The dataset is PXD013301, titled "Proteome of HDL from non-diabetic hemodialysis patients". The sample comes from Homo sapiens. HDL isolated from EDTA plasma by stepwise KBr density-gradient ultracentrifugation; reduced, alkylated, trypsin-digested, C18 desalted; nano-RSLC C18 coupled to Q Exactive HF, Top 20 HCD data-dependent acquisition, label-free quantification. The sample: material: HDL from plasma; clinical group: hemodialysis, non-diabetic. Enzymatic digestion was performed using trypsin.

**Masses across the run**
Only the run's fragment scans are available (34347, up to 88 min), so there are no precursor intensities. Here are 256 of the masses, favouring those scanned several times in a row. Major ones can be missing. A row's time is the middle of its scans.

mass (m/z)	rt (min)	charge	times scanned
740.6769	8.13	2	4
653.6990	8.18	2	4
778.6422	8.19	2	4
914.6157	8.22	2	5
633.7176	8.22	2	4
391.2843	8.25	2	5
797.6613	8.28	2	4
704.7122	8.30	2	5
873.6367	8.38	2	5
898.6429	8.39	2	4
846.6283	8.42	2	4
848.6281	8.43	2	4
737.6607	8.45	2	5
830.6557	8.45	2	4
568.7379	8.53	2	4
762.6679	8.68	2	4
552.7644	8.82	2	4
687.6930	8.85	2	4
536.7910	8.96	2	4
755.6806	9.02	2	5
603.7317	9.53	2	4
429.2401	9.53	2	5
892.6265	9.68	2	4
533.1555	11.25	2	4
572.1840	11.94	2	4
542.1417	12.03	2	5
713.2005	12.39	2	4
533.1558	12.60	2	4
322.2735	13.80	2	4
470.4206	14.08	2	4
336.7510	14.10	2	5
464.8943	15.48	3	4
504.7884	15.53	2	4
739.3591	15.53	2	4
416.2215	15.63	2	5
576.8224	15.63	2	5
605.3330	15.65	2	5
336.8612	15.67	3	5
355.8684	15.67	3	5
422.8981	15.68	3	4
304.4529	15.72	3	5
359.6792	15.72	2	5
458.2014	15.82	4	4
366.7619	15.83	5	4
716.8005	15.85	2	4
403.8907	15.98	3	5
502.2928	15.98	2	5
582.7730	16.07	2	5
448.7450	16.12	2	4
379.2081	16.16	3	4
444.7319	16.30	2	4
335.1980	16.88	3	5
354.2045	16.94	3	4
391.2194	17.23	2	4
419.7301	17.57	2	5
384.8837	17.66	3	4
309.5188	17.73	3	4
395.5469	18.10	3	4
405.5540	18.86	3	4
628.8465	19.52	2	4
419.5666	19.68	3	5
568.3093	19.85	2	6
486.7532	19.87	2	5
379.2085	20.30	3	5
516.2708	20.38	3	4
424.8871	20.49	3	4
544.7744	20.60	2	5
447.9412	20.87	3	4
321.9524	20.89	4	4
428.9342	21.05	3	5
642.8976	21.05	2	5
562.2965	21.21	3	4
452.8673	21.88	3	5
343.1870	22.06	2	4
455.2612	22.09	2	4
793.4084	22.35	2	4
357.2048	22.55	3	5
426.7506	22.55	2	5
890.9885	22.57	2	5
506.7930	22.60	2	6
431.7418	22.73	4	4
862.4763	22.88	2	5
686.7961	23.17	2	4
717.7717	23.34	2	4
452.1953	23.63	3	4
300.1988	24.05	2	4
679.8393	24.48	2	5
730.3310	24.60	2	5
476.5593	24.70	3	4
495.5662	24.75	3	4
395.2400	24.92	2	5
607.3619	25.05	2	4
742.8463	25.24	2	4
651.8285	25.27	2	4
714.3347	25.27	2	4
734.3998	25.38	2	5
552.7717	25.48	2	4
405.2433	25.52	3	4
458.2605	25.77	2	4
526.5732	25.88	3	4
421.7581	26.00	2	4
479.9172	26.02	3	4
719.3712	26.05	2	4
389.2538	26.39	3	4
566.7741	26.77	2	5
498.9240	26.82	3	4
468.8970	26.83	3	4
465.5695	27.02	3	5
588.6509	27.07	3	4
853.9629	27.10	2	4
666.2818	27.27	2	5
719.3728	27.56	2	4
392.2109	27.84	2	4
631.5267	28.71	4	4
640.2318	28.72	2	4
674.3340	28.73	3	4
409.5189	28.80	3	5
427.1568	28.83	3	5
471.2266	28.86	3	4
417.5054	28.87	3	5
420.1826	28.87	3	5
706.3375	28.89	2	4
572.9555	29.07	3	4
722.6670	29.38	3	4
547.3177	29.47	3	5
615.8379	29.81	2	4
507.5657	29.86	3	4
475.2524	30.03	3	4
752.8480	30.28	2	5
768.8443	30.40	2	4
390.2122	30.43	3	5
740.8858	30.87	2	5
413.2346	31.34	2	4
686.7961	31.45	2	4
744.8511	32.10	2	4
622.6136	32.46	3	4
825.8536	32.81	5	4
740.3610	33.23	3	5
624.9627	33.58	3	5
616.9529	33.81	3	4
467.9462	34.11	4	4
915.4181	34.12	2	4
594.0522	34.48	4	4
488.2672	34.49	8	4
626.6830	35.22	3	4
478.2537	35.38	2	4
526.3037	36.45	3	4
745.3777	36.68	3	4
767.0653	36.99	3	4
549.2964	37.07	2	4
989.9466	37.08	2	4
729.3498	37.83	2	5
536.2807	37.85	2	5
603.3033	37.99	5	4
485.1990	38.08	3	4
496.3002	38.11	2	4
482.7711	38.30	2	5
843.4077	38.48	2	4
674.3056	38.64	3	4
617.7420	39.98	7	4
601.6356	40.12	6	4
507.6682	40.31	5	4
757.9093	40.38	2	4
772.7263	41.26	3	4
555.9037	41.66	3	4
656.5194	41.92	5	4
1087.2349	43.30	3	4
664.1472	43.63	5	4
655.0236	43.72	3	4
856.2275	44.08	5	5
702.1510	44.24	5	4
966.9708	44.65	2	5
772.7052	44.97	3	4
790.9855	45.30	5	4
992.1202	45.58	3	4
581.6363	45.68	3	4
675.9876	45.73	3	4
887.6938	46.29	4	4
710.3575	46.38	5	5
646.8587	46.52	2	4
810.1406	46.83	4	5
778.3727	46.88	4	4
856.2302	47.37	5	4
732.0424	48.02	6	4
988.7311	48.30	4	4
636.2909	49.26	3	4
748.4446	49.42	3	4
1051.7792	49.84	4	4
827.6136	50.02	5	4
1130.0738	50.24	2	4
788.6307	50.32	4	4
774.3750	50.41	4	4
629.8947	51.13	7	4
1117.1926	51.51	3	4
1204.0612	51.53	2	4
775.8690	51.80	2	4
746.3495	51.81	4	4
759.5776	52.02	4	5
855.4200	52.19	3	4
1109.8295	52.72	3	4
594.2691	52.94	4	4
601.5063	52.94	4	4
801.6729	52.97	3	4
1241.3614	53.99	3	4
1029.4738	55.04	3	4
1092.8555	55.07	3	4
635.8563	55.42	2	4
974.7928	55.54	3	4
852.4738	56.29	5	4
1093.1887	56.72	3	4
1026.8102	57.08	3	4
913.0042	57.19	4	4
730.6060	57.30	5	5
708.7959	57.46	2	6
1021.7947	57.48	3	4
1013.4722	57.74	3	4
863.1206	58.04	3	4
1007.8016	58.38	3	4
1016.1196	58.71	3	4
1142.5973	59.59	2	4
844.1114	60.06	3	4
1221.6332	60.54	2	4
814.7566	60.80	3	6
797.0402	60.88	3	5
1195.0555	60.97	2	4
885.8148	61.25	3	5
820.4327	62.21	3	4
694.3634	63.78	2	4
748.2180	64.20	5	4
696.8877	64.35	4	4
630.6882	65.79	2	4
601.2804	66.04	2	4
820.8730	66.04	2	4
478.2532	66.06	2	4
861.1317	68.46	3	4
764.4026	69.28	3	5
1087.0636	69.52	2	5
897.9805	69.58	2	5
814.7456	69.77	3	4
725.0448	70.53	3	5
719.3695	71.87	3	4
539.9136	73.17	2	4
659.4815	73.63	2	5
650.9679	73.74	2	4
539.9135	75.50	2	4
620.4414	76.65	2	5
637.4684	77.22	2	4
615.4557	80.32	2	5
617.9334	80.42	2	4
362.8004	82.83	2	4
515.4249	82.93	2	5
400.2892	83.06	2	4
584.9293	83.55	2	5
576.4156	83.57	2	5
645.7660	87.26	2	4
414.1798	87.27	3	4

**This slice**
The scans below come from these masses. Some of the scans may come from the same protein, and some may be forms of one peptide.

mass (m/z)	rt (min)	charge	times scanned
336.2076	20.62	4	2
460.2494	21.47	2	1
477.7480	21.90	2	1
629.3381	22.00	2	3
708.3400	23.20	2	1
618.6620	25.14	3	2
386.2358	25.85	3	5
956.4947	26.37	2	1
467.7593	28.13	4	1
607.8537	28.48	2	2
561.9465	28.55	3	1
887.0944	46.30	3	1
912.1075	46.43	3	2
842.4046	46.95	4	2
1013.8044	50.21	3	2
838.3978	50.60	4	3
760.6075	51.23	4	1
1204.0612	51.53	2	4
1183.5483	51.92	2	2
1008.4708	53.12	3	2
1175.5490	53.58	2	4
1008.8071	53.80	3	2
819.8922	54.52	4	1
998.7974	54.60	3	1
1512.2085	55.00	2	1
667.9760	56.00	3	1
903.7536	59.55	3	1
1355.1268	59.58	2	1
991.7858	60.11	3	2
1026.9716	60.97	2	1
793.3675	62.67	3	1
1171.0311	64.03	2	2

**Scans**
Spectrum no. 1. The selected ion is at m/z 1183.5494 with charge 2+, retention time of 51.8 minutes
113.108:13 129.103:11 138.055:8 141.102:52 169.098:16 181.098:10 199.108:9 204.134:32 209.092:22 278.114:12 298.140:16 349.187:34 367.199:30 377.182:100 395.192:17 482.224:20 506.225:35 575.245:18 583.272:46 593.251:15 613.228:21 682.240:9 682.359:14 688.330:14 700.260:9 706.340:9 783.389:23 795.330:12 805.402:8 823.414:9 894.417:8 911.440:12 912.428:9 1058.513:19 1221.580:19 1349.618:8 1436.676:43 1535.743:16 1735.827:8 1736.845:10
Annotation: 129.103: y_1-H2O, 204.134: y_2, 349.187: y_3-H2O, 367.199: y_3, 377.182: int. FQT, 482.224: y_4, 583.272: y_5, 613.228: b_5-H2O, 700.260: b_6-H2O, 783.389: y_7, 894.417: y_8-NH3, 911.440: y_8, 912.428: b_8-H2O, 1058.513: y_9, 1221.580: y_10, 1349.618: y_11, 1436.676: y_12, 1535.743: y_13, 1735.827: y_15, 1736.845: y_15 isotope
Putative peptide: EP(+15.99)C(+57.02)VESLVSQYFQTVTDYGK
Certainty: about even, 55%
Protein: Apolipoprotein A-II (APOA2, P02652), if the peptide is right

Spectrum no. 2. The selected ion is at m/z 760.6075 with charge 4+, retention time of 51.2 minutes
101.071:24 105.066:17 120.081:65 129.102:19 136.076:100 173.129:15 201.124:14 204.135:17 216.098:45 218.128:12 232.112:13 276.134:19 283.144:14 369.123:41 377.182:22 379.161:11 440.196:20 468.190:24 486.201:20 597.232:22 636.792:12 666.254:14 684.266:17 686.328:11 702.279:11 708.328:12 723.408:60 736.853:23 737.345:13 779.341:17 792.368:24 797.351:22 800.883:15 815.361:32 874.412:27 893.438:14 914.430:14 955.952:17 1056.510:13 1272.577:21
Annotation: 101.071: immonium Q, 120.081: immonium F, 129.102: y_1-H2O, 136.076: immonium Y, 173.129: int. SL-CO, 201.124: int. SL, 216.098: int. SQ, 276.134: int. FQ, 369.123: b_3-H2O, 377.182: int. FQT, 379.161: int. SQY, 468.190: b_4-H2O, 486.201: b_4, 597.232: b_5-H2O, 636.792: y_10++, 684.266: b_6-H2O, 686.328: y_11++, 702.279: b_6, 708.328: y_5, 736.853: y_12++, 792.368: y_13-NH3++, 797.351: b_7-H2O, 800.883: y_13++, 815.361: b_7, 874.412: y_14++, 893.438: y_7, 914.430: b_8, 955.952: y_15++, 1056.510: y_8, 1272.577: y_10
Putative peptide: EPC(+57.02)VESLVSQYFQTVTDYGKDLM(+15.99)E(+57.02)K
Certainty: less likely, 35%
Next best: EPC(+57.02)VESLVSQYFQTVTDYGKD(+57.02)LM(+15.99)EK - less likely, 25%; EPC(+57.02)VESLVSQYFQTVTDYGKDLM(+15.99)EK(+57.02) - less likely, 10%
The fragments leave the site open.
Protein: Apolipoprotein A-II (APOA2, P02652), if the peptide is right

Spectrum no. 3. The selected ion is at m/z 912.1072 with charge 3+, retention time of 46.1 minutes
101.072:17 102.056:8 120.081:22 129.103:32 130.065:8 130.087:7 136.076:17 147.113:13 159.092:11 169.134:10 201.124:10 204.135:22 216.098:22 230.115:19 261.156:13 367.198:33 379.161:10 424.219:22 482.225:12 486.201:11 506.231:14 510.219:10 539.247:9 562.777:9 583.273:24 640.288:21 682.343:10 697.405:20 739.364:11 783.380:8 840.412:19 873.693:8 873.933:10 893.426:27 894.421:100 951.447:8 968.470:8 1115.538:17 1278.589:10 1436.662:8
Annotation: 101.072: a_1, 102.056: immonium E, 120.081: immonium F, 129.103: y_1-H2O, 130.087: y_1-NH3, 136.076: immonium Y, 147.113: y_1, 204.135: y_2, 367.198: y_3, 379.161: int. SQY, 486.201: int. EPC(+57.02)V, 506.231: b_9-H2O++, 539.247: y_4, 562.777: b_10-H2O++, 739.364: y_6, 840.412: y_7, 951.447: y_8-NH3, 968.470: y_8, 1115.538: y_9
Putative peptide: QAKEPC(+57.02)VESLVSQYFQTVTD(+57.02)YGK
Certainty: less likely, 35%
Protein: Apolipoprotein A-II (APOA2, P02652), if the peptide is right

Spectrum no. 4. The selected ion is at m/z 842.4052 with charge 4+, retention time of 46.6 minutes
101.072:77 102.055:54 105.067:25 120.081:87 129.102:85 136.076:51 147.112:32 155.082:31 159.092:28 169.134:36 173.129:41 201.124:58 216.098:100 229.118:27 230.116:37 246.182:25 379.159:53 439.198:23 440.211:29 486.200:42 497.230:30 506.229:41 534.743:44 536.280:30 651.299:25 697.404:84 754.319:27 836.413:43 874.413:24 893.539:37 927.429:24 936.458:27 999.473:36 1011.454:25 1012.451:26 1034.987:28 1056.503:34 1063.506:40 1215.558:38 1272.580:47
Annotation: -
Putative peptide: no confident match

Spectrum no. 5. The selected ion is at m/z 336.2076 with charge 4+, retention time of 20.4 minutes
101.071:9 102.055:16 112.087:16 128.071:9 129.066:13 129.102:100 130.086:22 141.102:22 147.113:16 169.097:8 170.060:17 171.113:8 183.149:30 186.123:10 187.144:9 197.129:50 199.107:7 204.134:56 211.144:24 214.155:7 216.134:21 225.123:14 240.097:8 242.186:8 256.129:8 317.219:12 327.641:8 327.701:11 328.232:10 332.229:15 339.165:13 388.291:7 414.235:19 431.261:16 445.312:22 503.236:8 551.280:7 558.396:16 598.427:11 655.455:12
Annotation: 101.071: immonium Q, 102.055: immonium E, 129.102: y_1-H2O, 130.086: y_1-NH3, 147.113: y_1, 199.107: b_2-NH3, 216.134: b_2, 328.232: y_5++, 332.229: y_2, 445.312: y_3, 558.396: y_4, 655.455: y_5
Putative peptide: SKEQLTPLIK(+57.02)K
Certainty: more likely than not, 75%
Protein: Apolipoprotein A-II (APOA2, P02652), if the peptide is right

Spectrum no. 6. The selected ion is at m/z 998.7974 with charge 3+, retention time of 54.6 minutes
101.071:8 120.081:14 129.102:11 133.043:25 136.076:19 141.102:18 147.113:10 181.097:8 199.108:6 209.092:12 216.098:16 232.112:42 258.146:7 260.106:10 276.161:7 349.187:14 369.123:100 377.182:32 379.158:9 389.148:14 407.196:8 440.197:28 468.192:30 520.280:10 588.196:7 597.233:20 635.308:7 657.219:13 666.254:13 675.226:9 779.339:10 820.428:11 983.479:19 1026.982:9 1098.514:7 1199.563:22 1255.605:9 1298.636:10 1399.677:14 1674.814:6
Annotation: 101.071: immonium Q, 120.081: immonium F, 129.102: y_1-H2O, 133.043: immonium C(cam), 136.076: immonium Y, 147.113: y_1, 199.108: a_2, 209.092: b_2-H2O, 216.098: int. SQ, 232.112: int. C(+57.02)V-CO, 258.146: y_2-H2O, 260.106: int. C(+57.02)V, 349.187: int. YGK, 369.123: b_3-H2O, 377.182: int. FQT, 389.148: int. C(+57.02)VE, 407.196: y_3, 468.192: b_4-H2O, 520.280: y_4, 597.233: b_5-H2O, 635.308: y_5, 820.428: y_7, 983.479: y_8, 1026.982: y_17++, 1098.514: y_9, 1199.563: y_10, 1298.636: y_11, 1399.677: y_12, 1674.814: y_14
Putative peptide: EPC(+57.02)VES(+27.99)LVSQYFQTVTDYGKDLMEK
Certainty: more likely than not, 80%
Protein: Apolipoprotein A-II (APOA2, P02652), if the peptide is right

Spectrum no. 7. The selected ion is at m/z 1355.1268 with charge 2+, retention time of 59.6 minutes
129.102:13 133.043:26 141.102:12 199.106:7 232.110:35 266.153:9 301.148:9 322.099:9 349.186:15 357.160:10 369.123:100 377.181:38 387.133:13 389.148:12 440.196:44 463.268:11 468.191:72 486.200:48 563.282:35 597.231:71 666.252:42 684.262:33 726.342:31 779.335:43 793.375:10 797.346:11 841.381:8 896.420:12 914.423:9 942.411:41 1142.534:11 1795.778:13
Annotation: 133.043: immonium C(cam), 199.106: a_2, 301.148: int. GKD, 349.186: int. YGK, 357.160: int. PC(+57.02)V, 369.123: b_3-H2O, 377.181: int. FQT, 387.133: b_3, 389.148: int. C(+57.02)VE, 468.191: b_4-H2O, 486.200: b_4, 563.282: y_5, 597.231: b_5-H2O, 684.262: b_6-H2O, 726.342: y_6, 797.346: b_7-H2O, 841.381: y_7, 896.420: b_8-H2O, 914.423: b_8, 942.411: y_8, 1142.534: y_10
Putative peptide: EPC(+57.02)VESLVSQYFQTVTDYGKDLM
Certainty: highly likely, 90%
Protein: Apolipoprotein A-II (APOA2, P02652)

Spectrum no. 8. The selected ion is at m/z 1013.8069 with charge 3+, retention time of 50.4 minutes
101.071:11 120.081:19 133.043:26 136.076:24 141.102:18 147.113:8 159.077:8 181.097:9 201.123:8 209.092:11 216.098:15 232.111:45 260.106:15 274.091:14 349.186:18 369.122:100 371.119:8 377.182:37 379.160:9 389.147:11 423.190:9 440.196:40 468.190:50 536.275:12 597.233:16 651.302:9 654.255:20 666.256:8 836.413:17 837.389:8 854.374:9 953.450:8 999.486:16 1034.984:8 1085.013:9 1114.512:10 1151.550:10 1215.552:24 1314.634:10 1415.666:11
Annotation: 101.071: immonium Q, 120.081: immonium F, 133.043: immonium C(cam), 136.076: immonium Y, 147.113: y_1, 201.123: int. SL, 209.092: b_2-H2O, 216.098: int. SQ, 232.111: int. C(+57.02)V-CO, 260.106: int. C(+57.02)V, 349.186: int. YGK, 369.122: b_3-H2O, 377.182: int. FQT, 379.160: int. SQY, 423.190: y_3, 468.190: b_4-H2O, 536.275: y_4, 651.302: y_5, 654.255: b_5-H2O, 836.413: y_7, 837.389: y_14-NH3++, 854.374: b_7-H2O, 953.450: b_8-H2O, 999.486: y_8, 1034.984: y_17++, 1114.512: y_9, 1215.552: y_10, 1314.634: y_11, 1415.666: y_12
Putative peptide: EPC(+57.02)VE(+57.02)SLVSQYFQTVTDYGKDLM(+15.99)EK
Certainty: about even, 40%
Protein: Apolipoprotein A-II (APOA2, P02652), if the peptide is right

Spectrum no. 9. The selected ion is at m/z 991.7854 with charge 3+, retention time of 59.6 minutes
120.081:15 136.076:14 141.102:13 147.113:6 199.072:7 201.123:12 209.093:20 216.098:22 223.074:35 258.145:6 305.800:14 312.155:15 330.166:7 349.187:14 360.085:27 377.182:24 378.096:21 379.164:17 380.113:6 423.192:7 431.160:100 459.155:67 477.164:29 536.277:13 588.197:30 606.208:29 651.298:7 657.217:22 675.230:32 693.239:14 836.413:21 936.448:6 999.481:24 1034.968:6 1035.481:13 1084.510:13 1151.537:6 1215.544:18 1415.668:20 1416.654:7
Annotation: 120.081: immonium F, 136.076: immonium Y, 147.113: y_1, 201.123: int. SL, 209.093: b_2-H2O, 216.098: int. SQ, 258.145: y_2-H2O, 312.155: int. ESL-H2O, 330.166: int. ESL, 349.187: int. YGK, 360.085: b_3-H2O, 377.182: int. FQT, 378.096: b_3, 379.164: int. SQY, 380.113: int. C(+47.98)VE, 423.192: y_3, 459.155: b_4-H2O, 477.164: b_4, 536.277: y_4, 588.197: b_5-H2O, 606.208: b_5, 651.298: y_5, 675.230: b_6-H2O, 693.239: b_6, 836.413: y_7, 999.481: y_8, 1034.968: y_17++, 1084.510: y_18++, 1215.544: y_10, 1415.668: y_12
Putative peptide: EPC(+47.98)VESLVSQYFQTVTDYGKDLM(+15.99)EK
Certainty: highly likely, 90%
Protein: Apolipoprotein A-II (APOA2, P02652)

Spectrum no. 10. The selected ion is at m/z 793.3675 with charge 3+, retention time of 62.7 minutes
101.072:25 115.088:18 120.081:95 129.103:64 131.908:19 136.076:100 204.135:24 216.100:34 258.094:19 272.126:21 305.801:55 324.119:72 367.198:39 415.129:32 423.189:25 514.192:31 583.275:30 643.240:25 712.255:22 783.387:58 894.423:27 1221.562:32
Annotation: 101.072: immonium Q, 120.081: immonium F, 129.103: y_1-H2O, 136.076: immonium Y, 204.135: y_2, 216.100: int. SQ, 367.198: y_3, 415.129: b_3, 514.192: b_4, 583.275: y_5, 643.240: b_5, 712.255: b_6-H2O, 783.387: y_7, 894.423: y_8-NH3, 1221.562: y_10
Putative peptide: (+27.99)-EPC(+57.02)VESLVSQYFQTVTDYGK
Certainty: about even, 40%
Protein: Apolipoprotein A-II (APOA2, P02652), if the peptide is right

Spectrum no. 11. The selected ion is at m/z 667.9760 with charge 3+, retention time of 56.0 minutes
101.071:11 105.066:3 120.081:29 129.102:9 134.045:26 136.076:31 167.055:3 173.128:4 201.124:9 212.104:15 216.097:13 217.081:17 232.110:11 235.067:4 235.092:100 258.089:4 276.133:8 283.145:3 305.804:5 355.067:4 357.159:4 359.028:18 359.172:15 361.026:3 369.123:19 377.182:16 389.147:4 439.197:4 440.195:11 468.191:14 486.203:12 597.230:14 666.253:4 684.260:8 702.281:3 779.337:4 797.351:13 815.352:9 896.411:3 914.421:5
Against scan 7, the neutral mass is about 707.33 Da lighter. Shared peaks include scan 7's b_4 and b_8. Moved by the same mass: scan 7's y_7 to 134.045 (y_1 here).
Annotation: 101.071: immonium Q, 120.081: immonium F, 134.045: y_1, 136.076: immonium Y, 173.128: int. SL-CO, 201.124: int. SL, 216.097: int. SQ, 217.081: y_2-H2O, 235.092: y_2, 258.089: int. PC(+57.02), 276.133: int. FQ, 357.159: int. PC(+57.02)V, 359.172: int. FQT-H2O, 369.123: b_3-H2O, 377.182: int. FQT, 389.147: int. C(+57.02)VE, 439.197: int. QYF, 468.191: b_4-H2O, 486.203: b_4, 597.230: b_5-H2O, 684.260: b_6-H2O, 702.281: b_6, 797.351: b_7-H2O, 815.352: b_7, 896.411: b_8-H2O, 914.421: b_8
Putative peptide: EPC(+57.02)VESLVSQYFQTVTD
Certainty: highly likely, 90%
Protein: Apolipoprotein A-II (APOA2, P02652)

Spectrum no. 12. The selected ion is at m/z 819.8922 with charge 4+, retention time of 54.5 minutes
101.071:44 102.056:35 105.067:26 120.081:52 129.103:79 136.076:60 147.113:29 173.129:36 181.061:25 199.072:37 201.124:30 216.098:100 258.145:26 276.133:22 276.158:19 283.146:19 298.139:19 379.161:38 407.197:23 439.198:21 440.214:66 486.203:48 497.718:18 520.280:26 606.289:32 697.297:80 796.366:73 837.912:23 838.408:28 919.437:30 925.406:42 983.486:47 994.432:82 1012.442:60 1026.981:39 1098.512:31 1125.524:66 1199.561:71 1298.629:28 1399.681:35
Annotation: 101.071: immonium Q, 102.056: immonium E, 120.081: immonium F, 129.103: y_1-H2O, 136.076: immonium Y, 147.113: y_1, 173.129: int. SL-CO, 201.124: int. SL, 216.098: int. SQ, 258.145: y_2-H2O, 276.133: int. FQ, 276.158: y_2, 379.161: int. SQY, 407.197: y_3, 439.198: int. QYF, 440.214: b_4, 486.203: int. EPC(+57.02)V, 497.718: b_9-H2O++, 520.280: y_4, 697.297: b_6, 796.366: b_7, 837.912: y_14++, 838.408: y_14++ isotope, 919.437: y_15++, 925.406: b_8, 983.486: y_8, 994.432: b_9-H2O, 1012.442: b_9, 1026.981: y_17++, 1098.512: y_9, 1125.524: b_10, 1199.561: y_10, 1298.629: y_11, 1399.681: y_12
Putative peptide: (-17.03)-QAKEPC(+57.02)VESLVSQYFQTVTDYGKDLMEK
Certainty: almost certain, 99%
Protein: Apolipoprotein A-II (APOA2, P02652)

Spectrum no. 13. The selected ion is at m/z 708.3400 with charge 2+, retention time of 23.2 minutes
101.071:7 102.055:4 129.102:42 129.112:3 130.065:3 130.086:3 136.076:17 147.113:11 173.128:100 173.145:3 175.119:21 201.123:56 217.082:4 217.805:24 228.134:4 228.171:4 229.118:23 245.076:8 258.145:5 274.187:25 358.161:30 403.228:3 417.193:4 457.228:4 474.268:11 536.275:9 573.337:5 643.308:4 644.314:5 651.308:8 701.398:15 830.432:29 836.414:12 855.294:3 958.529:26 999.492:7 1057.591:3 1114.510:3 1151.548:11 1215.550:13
Against scan 9, the neutral mass is about 1557.67 Da lighter. Shared peaks include that scan's y_1, y_4, y_5, y_7, y_8 and y_10.
Annotation: 102.055: immonium E, 129.102: y_1-H2O, 130.086: y_1-NH3, 136.076: immonium Y, 147.113: y_1, 173.128: a_2, 201.123: b_2, 217.082: int. TD, 229.118: int. DL, 258.145: y_2-H2O, 417.193: b_4, 536.275: y_4, 651.308: y_5, 836.414: y_7, 999.492: y_8, 1114.510: y_9, 1215.550: y_10
Putative peptide: TVTDYGKDLM(+15.99)EK
Certainty: almost certain, 99%
Protein: Apolipoprotein A-II (APOA2, P02652)

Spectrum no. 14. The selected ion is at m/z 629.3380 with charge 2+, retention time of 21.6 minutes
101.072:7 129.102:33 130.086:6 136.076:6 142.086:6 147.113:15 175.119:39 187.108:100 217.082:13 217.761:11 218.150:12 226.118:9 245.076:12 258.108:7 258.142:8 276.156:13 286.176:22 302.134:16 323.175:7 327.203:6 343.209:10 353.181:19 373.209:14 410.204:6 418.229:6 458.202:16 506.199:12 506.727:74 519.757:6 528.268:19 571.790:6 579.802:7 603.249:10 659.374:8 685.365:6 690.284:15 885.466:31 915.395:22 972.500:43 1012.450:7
Annotation: 101.072: immonium Q, 129.102: y_1-H2O, 130.086: y_1-NH3, 147.113: y_1, 218.150: y_2, 286.176: b_2, 373.209: b_3, 418.229: y_4, 579.802: y_10++, 659.374: y_6, 885.466: y_8, 972.500: y_9
Putative peptide: VK(+58.01)SPELQAEAK
Certainty: more likely than not, 75%
Protein: Apolipoprotein A-II (APOA2, P02652), if the peptide is right

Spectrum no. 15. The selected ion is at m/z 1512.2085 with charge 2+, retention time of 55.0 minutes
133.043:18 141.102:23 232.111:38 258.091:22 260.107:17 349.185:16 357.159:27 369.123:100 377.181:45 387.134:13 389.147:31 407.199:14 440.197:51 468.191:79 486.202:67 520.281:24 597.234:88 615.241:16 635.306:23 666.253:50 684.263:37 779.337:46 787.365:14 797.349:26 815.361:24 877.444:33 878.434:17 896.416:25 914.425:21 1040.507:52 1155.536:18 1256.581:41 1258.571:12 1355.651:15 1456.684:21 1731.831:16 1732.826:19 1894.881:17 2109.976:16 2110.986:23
Compared with scan 7, this peptide measures about 314.16 Da heavier. Recurring here: scan 7's b_3, b_4 and b_8. Shifted by that mass: that scan's y_5 to 877.444 (y_7 here), y_6 to 1040.507 (y_8 here), y_7 to 1155.536 (y_9 here), y_8 to 1256.581 (y_10 here), y_10 to 1456.684 (y_12 here).
Annotation: 133.043: immonium C(cam), 232.111: int. C(+57.02)V-CO, 258.091: int. PC(+57.02), 260.107: int. C(+57.02)V, 357.159: int. PC(+57.02)V, 369.123: b_3-H2O, 377.181: int. FQT, 387.134: b_3, 389.147: int. C(+57.02)VE, 407.199: y_3, 468.191: b_4-H2O, 486.202: b_4, 520.281: y_4, 597.234: b_5-H2O, 615.241: b_5, 635.306: y_5, 684.263: b_6-H2O, 787.365: a_7, 797.349: b_7-H2O, 815.361: b_7, 877.444: y_7, 896.416: b_8-H2O, 914.425: b_8, 1040.507: y_8, 1155.536: y_9, 1256.581: y_10, 1355.651: y_11, 1456.684: y_12, 1731.831: y_14, 1732.826: y_14 isotope, 1894.881: y_15, 2109.976: y_17, 2110.986: y_17 isotope
Putative peptide: EPC(+57.02)VESLVSQYFQTVTDYGK(+57.02)DLMEK
Certainty: more likely than not, 70%
Protein: Apolipoprotein A-II (APOA2, P02652), if the peptide is right

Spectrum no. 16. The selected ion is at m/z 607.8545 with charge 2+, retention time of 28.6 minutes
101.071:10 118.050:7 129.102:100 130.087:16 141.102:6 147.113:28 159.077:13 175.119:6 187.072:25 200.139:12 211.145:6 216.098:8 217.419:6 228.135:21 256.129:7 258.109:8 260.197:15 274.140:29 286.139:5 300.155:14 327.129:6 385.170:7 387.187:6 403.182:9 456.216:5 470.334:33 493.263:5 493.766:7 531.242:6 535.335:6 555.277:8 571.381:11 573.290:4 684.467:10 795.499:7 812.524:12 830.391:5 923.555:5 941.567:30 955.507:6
Annotation: 101.071: immonium Q, 129.102: y_1-H2O, 130.087: y_1-NH3, 147.113: y_1, 211.145: int. PL, 256.129: b_2-H2O, 258.109: int. EQ, 260.197: y_2, 274.140: b_2, 385.170: b_3-H2O, 403.182: b_3, 470.334: y_4, 531.242: b_4, 571.381: y_5, 684.467: y_6, 795.499: y_7-NH3, 812.524: y_7, 923.555: y_8-H2O, 941.567: y_8, 955.507: b_8
Putative peptide: SK(+58.01)EQLTPLIK
Certainty: about even, 55%
Next best: (+58.01)-SKEQLTPLIK - less likely, 10%
The fragments leave the site open.
Protein: Apolipoprotein A-II (APOA2, P02652), if the peptide is right

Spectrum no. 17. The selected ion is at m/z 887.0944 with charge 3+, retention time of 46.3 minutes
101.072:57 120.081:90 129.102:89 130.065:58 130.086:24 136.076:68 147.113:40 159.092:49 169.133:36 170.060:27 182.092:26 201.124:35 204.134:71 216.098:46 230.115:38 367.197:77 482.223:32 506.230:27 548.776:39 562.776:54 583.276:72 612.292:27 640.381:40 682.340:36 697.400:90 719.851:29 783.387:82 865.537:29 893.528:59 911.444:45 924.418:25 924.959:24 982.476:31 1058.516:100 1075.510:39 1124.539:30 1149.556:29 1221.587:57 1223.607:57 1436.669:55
Annotation: 101.072: a_1, 120.081: immonium F, 129.102: y_1-H2O, 130.086: y_1-NH3, 136.076: immonium Y, 147.113: y_1, 182.092: b_2-H2O, 201.124: int. SL, 204.134: y_2, 216.098: int. SQ, 230.115: int. QT, 367.197: y_3, 482.223: y_4, 506.230: b_9++, 562.776: b_10++, 583.276: y_5, 682.340: y_6, 719.851: b_13++, 783.387: y_7, 911.444: y_8, 924.418: b_8, 982.476: y_17++, 1058.516: y_9, 1124.539: b_10, 1221.587: y_10, 1223.607: b_11, 1436.669: y_12
Putative peptide: QAKE(-18.01)PC(+57.02)VESLVSQYFQTVTDYGK
Certainty: about even, 45%
Next best: QAKEPC(+57.02)VE(-18.01)SLVSQYFQTVTDYGK - less likely, 30%; QAKEPC(+57.02)VES(-18.01)LVSQYFQTVTDYGK - less likely, 10%
The fragments leave the site open.
Protein: Apolipoprotein A-II (APOA2, P02652)

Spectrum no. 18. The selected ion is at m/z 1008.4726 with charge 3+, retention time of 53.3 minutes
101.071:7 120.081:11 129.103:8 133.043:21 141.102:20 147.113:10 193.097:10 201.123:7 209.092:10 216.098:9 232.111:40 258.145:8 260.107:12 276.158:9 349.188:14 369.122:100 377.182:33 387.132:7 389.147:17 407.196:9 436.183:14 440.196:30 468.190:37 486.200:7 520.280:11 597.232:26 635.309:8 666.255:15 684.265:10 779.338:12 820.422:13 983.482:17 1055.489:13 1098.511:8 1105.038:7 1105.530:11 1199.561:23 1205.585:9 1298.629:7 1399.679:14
Annotation: -
Putative peptide: no confident match

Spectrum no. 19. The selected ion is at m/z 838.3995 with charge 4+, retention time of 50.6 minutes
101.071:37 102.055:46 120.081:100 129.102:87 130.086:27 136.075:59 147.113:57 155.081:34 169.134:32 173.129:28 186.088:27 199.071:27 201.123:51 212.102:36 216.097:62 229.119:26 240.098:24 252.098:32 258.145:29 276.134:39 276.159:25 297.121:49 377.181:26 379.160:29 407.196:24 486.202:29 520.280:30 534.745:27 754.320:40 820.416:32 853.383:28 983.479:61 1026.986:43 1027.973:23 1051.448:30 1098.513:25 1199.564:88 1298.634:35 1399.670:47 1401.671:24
Annotation: -
Putative peptide: unidentified

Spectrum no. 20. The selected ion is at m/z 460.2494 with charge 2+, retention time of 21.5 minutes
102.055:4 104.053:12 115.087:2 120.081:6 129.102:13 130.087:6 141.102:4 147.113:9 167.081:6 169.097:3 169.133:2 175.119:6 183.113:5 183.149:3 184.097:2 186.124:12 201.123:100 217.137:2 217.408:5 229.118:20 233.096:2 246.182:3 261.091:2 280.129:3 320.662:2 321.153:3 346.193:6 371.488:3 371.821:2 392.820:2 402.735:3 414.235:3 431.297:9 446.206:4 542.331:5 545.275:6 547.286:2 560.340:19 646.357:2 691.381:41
Annotation: 102.055: immonium E, 104.053: immonium M, 129.102: y_1-H2O, 130.087: y_1-NH3, 147.113: y_1, 201.123: a_2, 229.118: b_2, 233.096: int. ME-CO, 246.182: y_2, 261.091: int. ME, 346.193: y_5++, 402.735: y_6++, 414.235: int. EK(+57.02)V, 431.297: y_3, 446.206: int. MEK(+57.02), 542.331: y_4-H2O, 545.275: int. MEK(+57.02)V, 560.340: y_4, 691.381: y_5
Putative peptide: DLMEK(+57.02)VK
Certainty: more likely than not, 75%
Protein: Apolipoprotein A-II (APOA2, P02652), if the peptide is right

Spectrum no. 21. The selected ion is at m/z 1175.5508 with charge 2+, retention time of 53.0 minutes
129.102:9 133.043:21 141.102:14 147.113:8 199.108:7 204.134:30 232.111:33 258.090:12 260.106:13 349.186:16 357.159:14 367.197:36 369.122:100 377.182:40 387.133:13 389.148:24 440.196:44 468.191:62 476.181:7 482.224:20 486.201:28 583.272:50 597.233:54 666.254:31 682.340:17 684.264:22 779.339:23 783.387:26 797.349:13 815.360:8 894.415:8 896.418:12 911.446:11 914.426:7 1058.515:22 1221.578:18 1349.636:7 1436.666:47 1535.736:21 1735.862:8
Relative to scan 11, this peptide measures about 348.18 Da heavier. The peaks in common include scan 11's b_4, b_7 and b_8. Moved by the same mass: that scan's y_1 to 482.224 (y_4 here), y_2 to 583.272 (y_5 here).
Annotation: 129.102: y_1-H2O, 133.043: immonium C(cam), 147.113: y_1, 199.108: a_2, 204.134: y_2, 232.111: int. C(+57.02)V-CO, 258.090: int. PC(+57.02), 260.106: int. C(+57.02)V, 349.186: y_3-H2O, 357.159: int. PC(+57.02)V, 367.197: y_3, 369.122: b_3-H2O, 377.182: int. FQT, 387.133: b_3, 389.148: int. C(+57.02)VE, 468.191: b_4-H2O, 476.181: int. C(+57.02)VES, 482.224: y_4, 486.201: b_4, 583.272: y_5, 597.233: b_5-H2O, 682.340: y_6, 684.264: b_6-H2O, 783.387: y_7, 797.349: b_7-H2O, 815.360: b_7, 894.415: y_8-NH3, 896.418: b_8-H2O, 911.446: y_8, 914.426: b_8, 1058.515: y_9, 1221.578: y_10, 1349.636: y_11, 1436.666: y_12, 1535.736: y_13, 1735.862: y_15
Putative peptide: EPC(+57.02)VESLVSQYFQTVTDYGK
Certainty: almost certain, 99%
Protein: Apolipoprotein A-II (APOA2, P02652)

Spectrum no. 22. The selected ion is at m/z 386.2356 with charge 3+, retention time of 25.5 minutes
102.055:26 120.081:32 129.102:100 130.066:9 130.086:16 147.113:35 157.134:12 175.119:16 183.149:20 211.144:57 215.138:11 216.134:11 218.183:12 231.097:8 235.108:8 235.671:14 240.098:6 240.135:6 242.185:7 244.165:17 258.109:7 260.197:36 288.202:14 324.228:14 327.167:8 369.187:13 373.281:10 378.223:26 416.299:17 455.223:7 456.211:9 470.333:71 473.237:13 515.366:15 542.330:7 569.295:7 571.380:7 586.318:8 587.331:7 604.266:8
Annotation: 102.055: immonium E, 129.102: y_1-H2O, 130.086: y_1-NH3, 147.113: y_1, 216.134: b_2, 235.671: y_4++, 242.185: y_2-H2O, 260.197: y_2, 324.228: int. PLI, 327.167: b_3-H2O, 373.281: y_3, 455.223: b_4-H2O, 456.211: b_4-NH3, 470.333: y_4, 473.237: b_4, 569.295: b_5-NH3, 571.380: y_5, 586.318: b_5
Putative peptide: SKEQLTPLIK
Certainty: almost certain, 99%
Protein: Apolipoprotein A-II (APOA2, P02652)

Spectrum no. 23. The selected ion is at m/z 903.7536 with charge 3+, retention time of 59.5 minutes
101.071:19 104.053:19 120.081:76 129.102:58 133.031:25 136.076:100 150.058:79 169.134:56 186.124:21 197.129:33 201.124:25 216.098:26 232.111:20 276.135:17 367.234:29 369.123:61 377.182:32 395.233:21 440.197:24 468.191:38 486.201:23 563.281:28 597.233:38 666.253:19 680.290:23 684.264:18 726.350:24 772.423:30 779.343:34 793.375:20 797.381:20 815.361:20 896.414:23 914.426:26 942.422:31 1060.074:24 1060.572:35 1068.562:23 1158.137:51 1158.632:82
The same neutral mass as scan 7, in a different charge state and at about the same time. The peaks in common include scan 7's b_4, b_8, y_5, y_6 and y_8.
Annotation: 101.071: immonium Q, 104.053: immonium M, 120.081: immonium F, 136.076: immonium Y, 150.058: y_1, 186.124: int. GK, 201.124: int. SL, 216.098: int. SQ, 276.135: int. FQ, 369.123: b_3-H2O, 377.182: int. FQT, 468.191: b_4-H2O, 486.201: b_4, 563.281: y_5, 597.233: b_5-H2O, 684.264: b_6-H2O, 726.350: y_6, 815.361: b_7, 896.414: b_8-H2O, 914.426: b_8, 942.422: y_8
Putative peptide: EPC(+57.02)VESLVSQYFQTVTDYGKDLM
Certainty: highly likely, 90%
Protein: Apolipoprotein A-II (APOA2, P02652)

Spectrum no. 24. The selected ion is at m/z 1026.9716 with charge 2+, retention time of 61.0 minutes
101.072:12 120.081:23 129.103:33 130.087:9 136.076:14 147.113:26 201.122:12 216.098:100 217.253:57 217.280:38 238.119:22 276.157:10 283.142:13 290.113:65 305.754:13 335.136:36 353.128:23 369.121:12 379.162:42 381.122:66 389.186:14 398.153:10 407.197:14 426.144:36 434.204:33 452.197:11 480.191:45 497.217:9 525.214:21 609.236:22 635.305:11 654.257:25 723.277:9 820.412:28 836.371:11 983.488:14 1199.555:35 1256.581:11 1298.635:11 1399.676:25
Relative to scan 12, the neutral mass is about 1223.61 Da lighter. Recurring here: that scan's y_1, y_2, y_3, y_8, y_10, y_11 and y_12.
Annotation: 101.072: immonium Q, 120.081: immonium F, 129.103: y_1-H2O, 130.087: y_1-NH3, 136.076: immonium Y, 147.113: y_1, 216.098: b_2, 276.157: y_2, 379.162: b_3, 389.186: y_3-H2O, 407.197: y_3, 635.305: y_5, 983.488: y_8, 1199.555: y_10, 1298.635: y_11, 1399.676: y_12
Putative peptide: SQYFQTVTDYGKDLMEK
Certainty: highly likely, 90%
Protein: Apolipoprotein A-II (APOA2, P02652)

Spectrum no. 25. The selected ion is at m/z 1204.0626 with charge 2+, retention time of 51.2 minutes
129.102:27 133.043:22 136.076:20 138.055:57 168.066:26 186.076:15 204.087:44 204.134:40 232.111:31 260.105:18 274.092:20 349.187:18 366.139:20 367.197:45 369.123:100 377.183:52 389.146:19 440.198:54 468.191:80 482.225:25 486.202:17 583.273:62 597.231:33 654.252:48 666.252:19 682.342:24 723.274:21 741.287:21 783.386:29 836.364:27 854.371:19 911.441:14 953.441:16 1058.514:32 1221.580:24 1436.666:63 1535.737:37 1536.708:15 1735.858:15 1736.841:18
Relative to scan 21, this peptide measures about 57.02 Da heavier. Shared peaks include scan 21's y_6, y_7, y_8, y_9, y_10, y_12, y_13 and y_15.
Annotation: 129.102: y_1-H2O, 133.043: immonium C(cam), 136.076: immonium Y, 204.134: y_2, 232.111: int. C(+57.02)V-CO, 260.105: int. C(+57.02)V, 349.187: y_3-H2O, 367.197: y_3, 369.123: b_3-H2O, 377.183: int. FQT, 468.191: b_4-H2O, 482.225: y_4, 486.202: b_4, 583.273: y_5, 654.252: b_5-H2O, 682.342: y_6, 741.287: b_6-H2O, 783.386: y_7, 854.371: b_7-H2O, 911.441: y_8, 953.441: b_8-H2O, 1058.514: y_9, 1221.580: y_10, 1436.666: y_12, 1535.737: y_13, 1735.858: y_15
Putative peptide: EPC(+57.02)VE(+57.02)SLVSQYFQTVTDYGK
Certainty: more likely than not, 75%
Protein: Apolipoprotein A-II (APOA2, P02652), if the peptide is right

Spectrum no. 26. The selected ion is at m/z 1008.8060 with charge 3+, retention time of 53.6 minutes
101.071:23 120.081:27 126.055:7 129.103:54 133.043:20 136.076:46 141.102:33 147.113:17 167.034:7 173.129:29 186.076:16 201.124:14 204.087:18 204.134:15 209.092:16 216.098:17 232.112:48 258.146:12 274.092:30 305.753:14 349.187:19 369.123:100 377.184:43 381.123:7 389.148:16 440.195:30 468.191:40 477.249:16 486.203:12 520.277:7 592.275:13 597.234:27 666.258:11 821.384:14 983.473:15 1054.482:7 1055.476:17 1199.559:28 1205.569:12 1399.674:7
Annotation: -
Putative peptide: none found

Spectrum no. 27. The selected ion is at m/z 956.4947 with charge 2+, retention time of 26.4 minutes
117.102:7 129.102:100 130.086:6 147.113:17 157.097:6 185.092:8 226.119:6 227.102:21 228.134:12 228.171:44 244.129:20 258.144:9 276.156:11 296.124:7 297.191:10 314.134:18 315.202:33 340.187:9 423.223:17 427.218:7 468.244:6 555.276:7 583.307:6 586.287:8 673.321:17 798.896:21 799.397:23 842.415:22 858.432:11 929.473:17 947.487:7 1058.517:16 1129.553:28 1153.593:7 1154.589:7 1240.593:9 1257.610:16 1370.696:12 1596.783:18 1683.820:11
Annotation: 129.102: y_1-H2O, 130.086: y_1-NH3, 147.113: y_1, 228.171: b_2, 258.144: y_2-H2O, 276.156: y_2, 296.124: int. SPE-H2O, 297.191: b_3-H2O, 314.134: int. SPE, 315.202: b_3, 340.187: int. PEL, 423.223: y_3, 427.218: int. SPEL, 468.244: int. PELQ, 586.287: y_4, 673.321: y_5, 799.397: y_13++, 947.487: parent-H2O++, 1240.593: y_10-H2O
Putative peptide: VKSPELQAEAK(+58.01)SYFEK
Certainty: less likely, 35%
Protein: Apolipoprotein A-II (APOA2, P02652), if the peptide is right

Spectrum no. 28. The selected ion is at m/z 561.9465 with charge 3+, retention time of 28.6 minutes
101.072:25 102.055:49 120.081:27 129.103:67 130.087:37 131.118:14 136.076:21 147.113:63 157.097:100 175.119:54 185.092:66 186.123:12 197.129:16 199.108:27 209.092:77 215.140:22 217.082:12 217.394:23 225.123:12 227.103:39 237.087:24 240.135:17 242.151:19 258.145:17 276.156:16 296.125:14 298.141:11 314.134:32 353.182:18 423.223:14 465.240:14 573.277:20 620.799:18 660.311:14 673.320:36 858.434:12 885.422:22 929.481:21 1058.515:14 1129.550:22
Annotation: 101.072: immonium Q, 102.055: immonium E, 120.081: immonium F, 129.103: y_1-H2O, 130.087: y_1-NH3, 136.076: immonium Y, 147.113: y_1, 157.097: a_2, 185.092: b_2, 199.108: int. PE-CO, 209.092: int. PE-H2O, 227.103: int. PE, 242.151: int. LQ, 258.145: y_2-H2O, 276.156: y_2, 296.125: b_3-H2O, 314.134: b_3, 423.223: y_3, 465.240: y_7++, 620.799: y_10-NH3++, 673.320: y_5, 858.434: y_6, 929.481: y_7, 1058.515: y_8, 1129.550: y_9
Putative peptide: SPELQAEAK(+57.02)SYFEK
Certainty: highly likely, 90%
Protein: Apolipoprotein A-II (APOA2, P02652)

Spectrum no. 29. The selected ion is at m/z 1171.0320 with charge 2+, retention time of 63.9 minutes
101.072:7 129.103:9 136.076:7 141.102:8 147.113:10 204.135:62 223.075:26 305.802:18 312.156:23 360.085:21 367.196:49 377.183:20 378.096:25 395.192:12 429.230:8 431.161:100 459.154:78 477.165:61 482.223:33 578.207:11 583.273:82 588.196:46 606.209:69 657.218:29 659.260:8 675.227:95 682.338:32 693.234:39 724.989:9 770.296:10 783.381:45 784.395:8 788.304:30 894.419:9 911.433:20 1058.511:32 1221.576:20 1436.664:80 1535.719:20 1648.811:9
Compared with scan 21, the neutral mass is about 9.04 Da lighter. The peaks in common include that scan's y_5, y_6, y_7, y_8, y_9, y_10, y_12 and y_13. Shifted by that mass: that scan's b_3 to 378.096, b_4 to 477.165.
Annotation: 101.072: immonium Q, 129.103: y_1-H2O, 136.076: immonium Y, 147.113: y_1, 204.135: y_2, 360.085: b_3-H2O, 367.196: y_3, 377.183: int. FQT, 378.096: b_3, 429.230: int. VESL, 459.154: b_4-H2O, 477.165: b_4, 482.223: y_4, 578.207: a_5, 583.273: y_5, 588.196: b_5-H2O, 606.209: b_5, 675.227: b_6-H2O, 682.338: y_6, 693.234: b_6, 783.381: y_7, 788.304: b_7-H2O, 894.419: y_8-NH3, 911.433: y_8, 1058.511: y_9, 1221.576: y_10, 1436.664: y_12, 1535.719: y_13, 1648.811: y_14
Putative peptide: EPC(+47.98)VESLVSQYFQTVTDYGK
Certainty: highly likely, 85%
Protein: Apolipoprotein A-II (APOA2, P02652)

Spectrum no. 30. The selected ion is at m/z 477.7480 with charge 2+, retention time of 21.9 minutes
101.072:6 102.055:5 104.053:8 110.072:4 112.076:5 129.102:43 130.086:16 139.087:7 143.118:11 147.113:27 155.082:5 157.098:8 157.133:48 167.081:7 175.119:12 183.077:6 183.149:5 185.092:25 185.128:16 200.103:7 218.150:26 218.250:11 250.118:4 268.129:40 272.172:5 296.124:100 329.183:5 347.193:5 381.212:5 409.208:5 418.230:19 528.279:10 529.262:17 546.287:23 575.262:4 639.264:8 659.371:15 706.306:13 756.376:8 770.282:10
Annotation: 101.072: immonium Q, 102.055: immonium E, 129.102: y_1-H2O, 130.086: y_1-NH3, 147.113: y_1, 157.098: a_2, 167.081: b_2-H2O, 185.092: b_2, 200.103: int. QA, 218.150: y_2, 268.129: a_3, 296.124: b_3, 329.183: y_3-H2O, 347.193: y_3, 381.212: a_4, 409.208: b_4, 418.230: y_4, 528.279: y_5-H2O, 529.262: y_5-NH3, 546.287: y_5, 659.371: y_6
Putative peptide: SPE(-18.01)LQAEAK
Certainty: more likely than not, 80%
Next best: S(-18.01)PELQAEAK - less likely, 5%
The fragments leave the site open.
Protein: Apolipoprotein A-II (APOA2, P02652)

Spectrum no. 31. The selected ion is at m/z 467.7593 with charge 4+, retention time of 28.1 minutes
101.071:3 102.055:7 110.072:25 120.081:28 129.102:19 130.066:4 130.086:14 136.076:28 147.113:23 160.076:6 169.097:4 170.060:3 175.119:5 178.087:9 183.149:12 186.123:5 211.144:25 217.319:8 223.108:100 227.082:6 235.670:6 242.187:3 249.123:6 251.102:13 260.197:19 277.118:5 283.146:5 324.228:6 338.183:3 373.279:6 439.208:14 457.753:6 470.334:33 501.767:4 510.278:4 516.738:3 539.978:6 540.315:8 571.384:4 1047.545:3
Annotation: 101.071: immonium Q, 102.055: immonium E, 120.081: immonium F, 129.102: y_1-H2O, 130.086: y_1-NH3, 136.076: immonium Y, 147.113: y_1, 183.149: int. PL-CO, 211.144: int. PL, 223.108: a_2, 235.670: y_4++, 242.187: y_2-H2O, 249.123: int. FE-CO, 251.102: b_2, 260.197: y_2, 277.118: int. FE, 324.228: int. PLI, 373.279: y_3, 470.334: y_4, 539.978: y_13+++, 540.315: y_13+++ isotope, 571.384: y_5
Putative peptide: SYFEK(+57.02)SKEQLTPLIK
Certainty: less likely, 10%
Next best: SYFEKSK(+57.02)EQLTPLIK - less likely, 10%; SYFEKSKE(+57.02)QLTPLIK - less likely, 5%; SYFE(+57.02)KSKEQLTPLIK - less likely, 5%
The fragments leave the site open.
Protein: Apolipoprotein A-II (APOA2, P02652), if the peptide is right

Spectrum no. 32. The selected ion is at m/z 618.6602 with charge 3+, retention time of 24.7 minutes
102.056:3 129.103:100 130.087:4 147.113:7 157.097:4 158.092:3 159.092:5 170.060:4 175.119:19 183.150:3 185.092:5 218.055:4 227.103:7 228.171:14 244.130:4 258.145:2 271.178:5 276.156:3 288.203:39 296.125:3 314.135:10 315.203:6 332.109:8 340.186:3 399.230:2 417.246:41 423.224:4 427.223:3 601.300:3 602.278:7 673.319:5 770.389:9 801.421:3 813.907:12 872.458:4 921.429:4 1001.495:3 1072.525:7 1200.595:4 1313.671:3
Compared with scan 28, the neutral mass is about 170.14 Da heavier. Shared peaks include scan 28's y_1, y_2, y_3 and y_5.
Annotation: 102.056: immonium E, 129.103: y_1-H2O, 130.087: y_1-NH3, 147.113: y_1, 228.171: b_2, 258.145: y_2-H2O, 276.156: y_2, 296.125: int. SPE-H2O, 314.135: int. SPE, 315.203: b_3, 340.186: int. PEL, 423.224: y_3, 673.319: y_5, 770.389: y_13++, 801.421: y_6, 813.907: y_14++, 872.458: y_7, 1001.495: y_8, 1072.525: y_9, 1200.595: y_10, 1313.671: y_11
Putative peptide: VKSPELQAEAKSYFEK
Certainty: almost certain, 99%
Protein: Apolipoprotein A-II (APOA2, P02652)

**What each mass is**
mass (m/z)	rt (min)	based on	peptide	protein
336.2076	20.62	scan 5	SKEQLTPLIK(+57.02)K (uncertain)	APOA2, if the peptide is right
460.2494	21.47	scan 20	DLMEK(+57.02)VK (uncertain)	APOA2, if the peptide is right
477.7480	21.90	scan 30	SPE(-18.01)LQAEAK (site uncertain)	APOA2
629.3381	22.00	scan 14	VK(+58.01)SPELQAEAK (uncertain)	APOA2, if the peptide is right
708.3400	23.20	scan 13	TVTDYGKDLM(+15.99)EK	APOA2
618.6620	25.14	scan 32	VKSPELQAEAKSYFEK	APOA2
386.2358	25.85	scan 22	SKEQLTPLIK	APOA2
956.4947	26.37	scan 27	VKSPELQAEAK(+58.01)SYFEK (only a guess)	APOA2, if the peptide is right
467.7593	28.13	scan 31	SYFEK(+57.02)SKEQLTPLIK (only a guess)	APOA2, if the peptide is right
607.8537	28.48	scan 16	SK(+58.01)EQLTPLIK (uncertain)	APOA2, if the peptide is right
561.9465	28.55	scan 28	SPELQAEAK(+57.02)SYFEK	APOA2
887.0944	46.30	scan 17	QAKE(-18.01)PC(+57.02)VESLVSQYFQTVTDYGK (site uncertain)	APOA2
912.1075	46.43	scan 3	QAKEPC(+57.02)VESLVSQYFQTVTD(+57.02)YGK (only a guess)	APOA2, if the peptide is right
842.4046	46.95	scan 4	unlabelled	-
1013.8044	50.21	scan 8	EPC(+57.02)VE(+57.02)SLVSQYFQTVTDYGKDLM(+15.99)EK (only a guess)	APOA2, if the peptide is right
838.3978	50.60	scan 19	unlabelled	-
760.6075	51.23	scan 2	EPC(+57.02)VESLVSQYFQTVTDYGKDLM(+15.99)E(+57.02)K (only a guess)	APOA2, if the peptide is right
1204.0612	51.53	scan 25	EPC(+57.02)VE(+57.02)SLVSQYFQTVTDYGK (uncertain)	APOA2, if the peptide is right
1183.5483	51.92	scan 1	EP(+15.99)C(+57.02)VESLVSQYFQTVTDYGK (uncertain)	APOA2, if the peptide is right
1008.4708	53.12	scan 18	unlabelled	-
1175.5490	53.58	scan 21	EPC(+57.02)VESLVSQYFQTVTDYGK	APOA2
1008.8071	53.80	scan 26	unlabelled	-
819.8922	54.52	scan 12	(-17.03)-QAKEPC(+57.02)VESLVSQYFQTVTDYGKDLMEK	APOA2
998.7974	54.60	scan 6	EPC(+57.02)VES(+27.99)LVSQYFQTVTDYGKDLMEK (uncertain)	APOA2, if the peptide is right
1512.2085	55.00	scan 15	EPC(+57.02)VESLVSQYFQTVTDYGK(+57.02)DLMEK (uncertain)	APOA2, if the peptide is right
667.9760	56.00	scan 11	EPC(+57.02)VESLVSQYFQTVTD	APOA2
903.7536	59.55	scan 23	EPC(+57.02)VESLVSQYFQTVTDYGKDLM	APOA2
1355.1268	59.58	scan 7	EPC(+57.02)VESLVSQYFQTVTDYGKDLM	APOA2
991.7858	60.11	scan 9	EPC(+47.98)VESLVSQYFQTVTDYGKDLM(+15.99)EK	APOA2
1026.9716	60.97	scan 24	SQYFQTVTDYGKDLMEK	APOA2
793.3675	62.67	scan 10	(+27.99)-EPC(+57.02)VESLVSQYFQTVTDYGK (only a guess)	APOA2, if the peptide is right
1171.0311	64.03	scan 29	EPC(+47.98)VESLVSQYFQTVTDYGK	APOA2

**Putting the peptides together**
- Scans 7, 9, 11, 12, 13, 17, 21, 22, 23, 24, 28, 29, 30 and 32: 12 peptides of Apolipoprotein A-II (APOA2, P02652). These scans cover residues 24-77 of its 100 residues. Scans 1, 2, 3, 5, 6, 8, 10, 14, 15, 16, 20, 25, 27 and 31 may belong here too.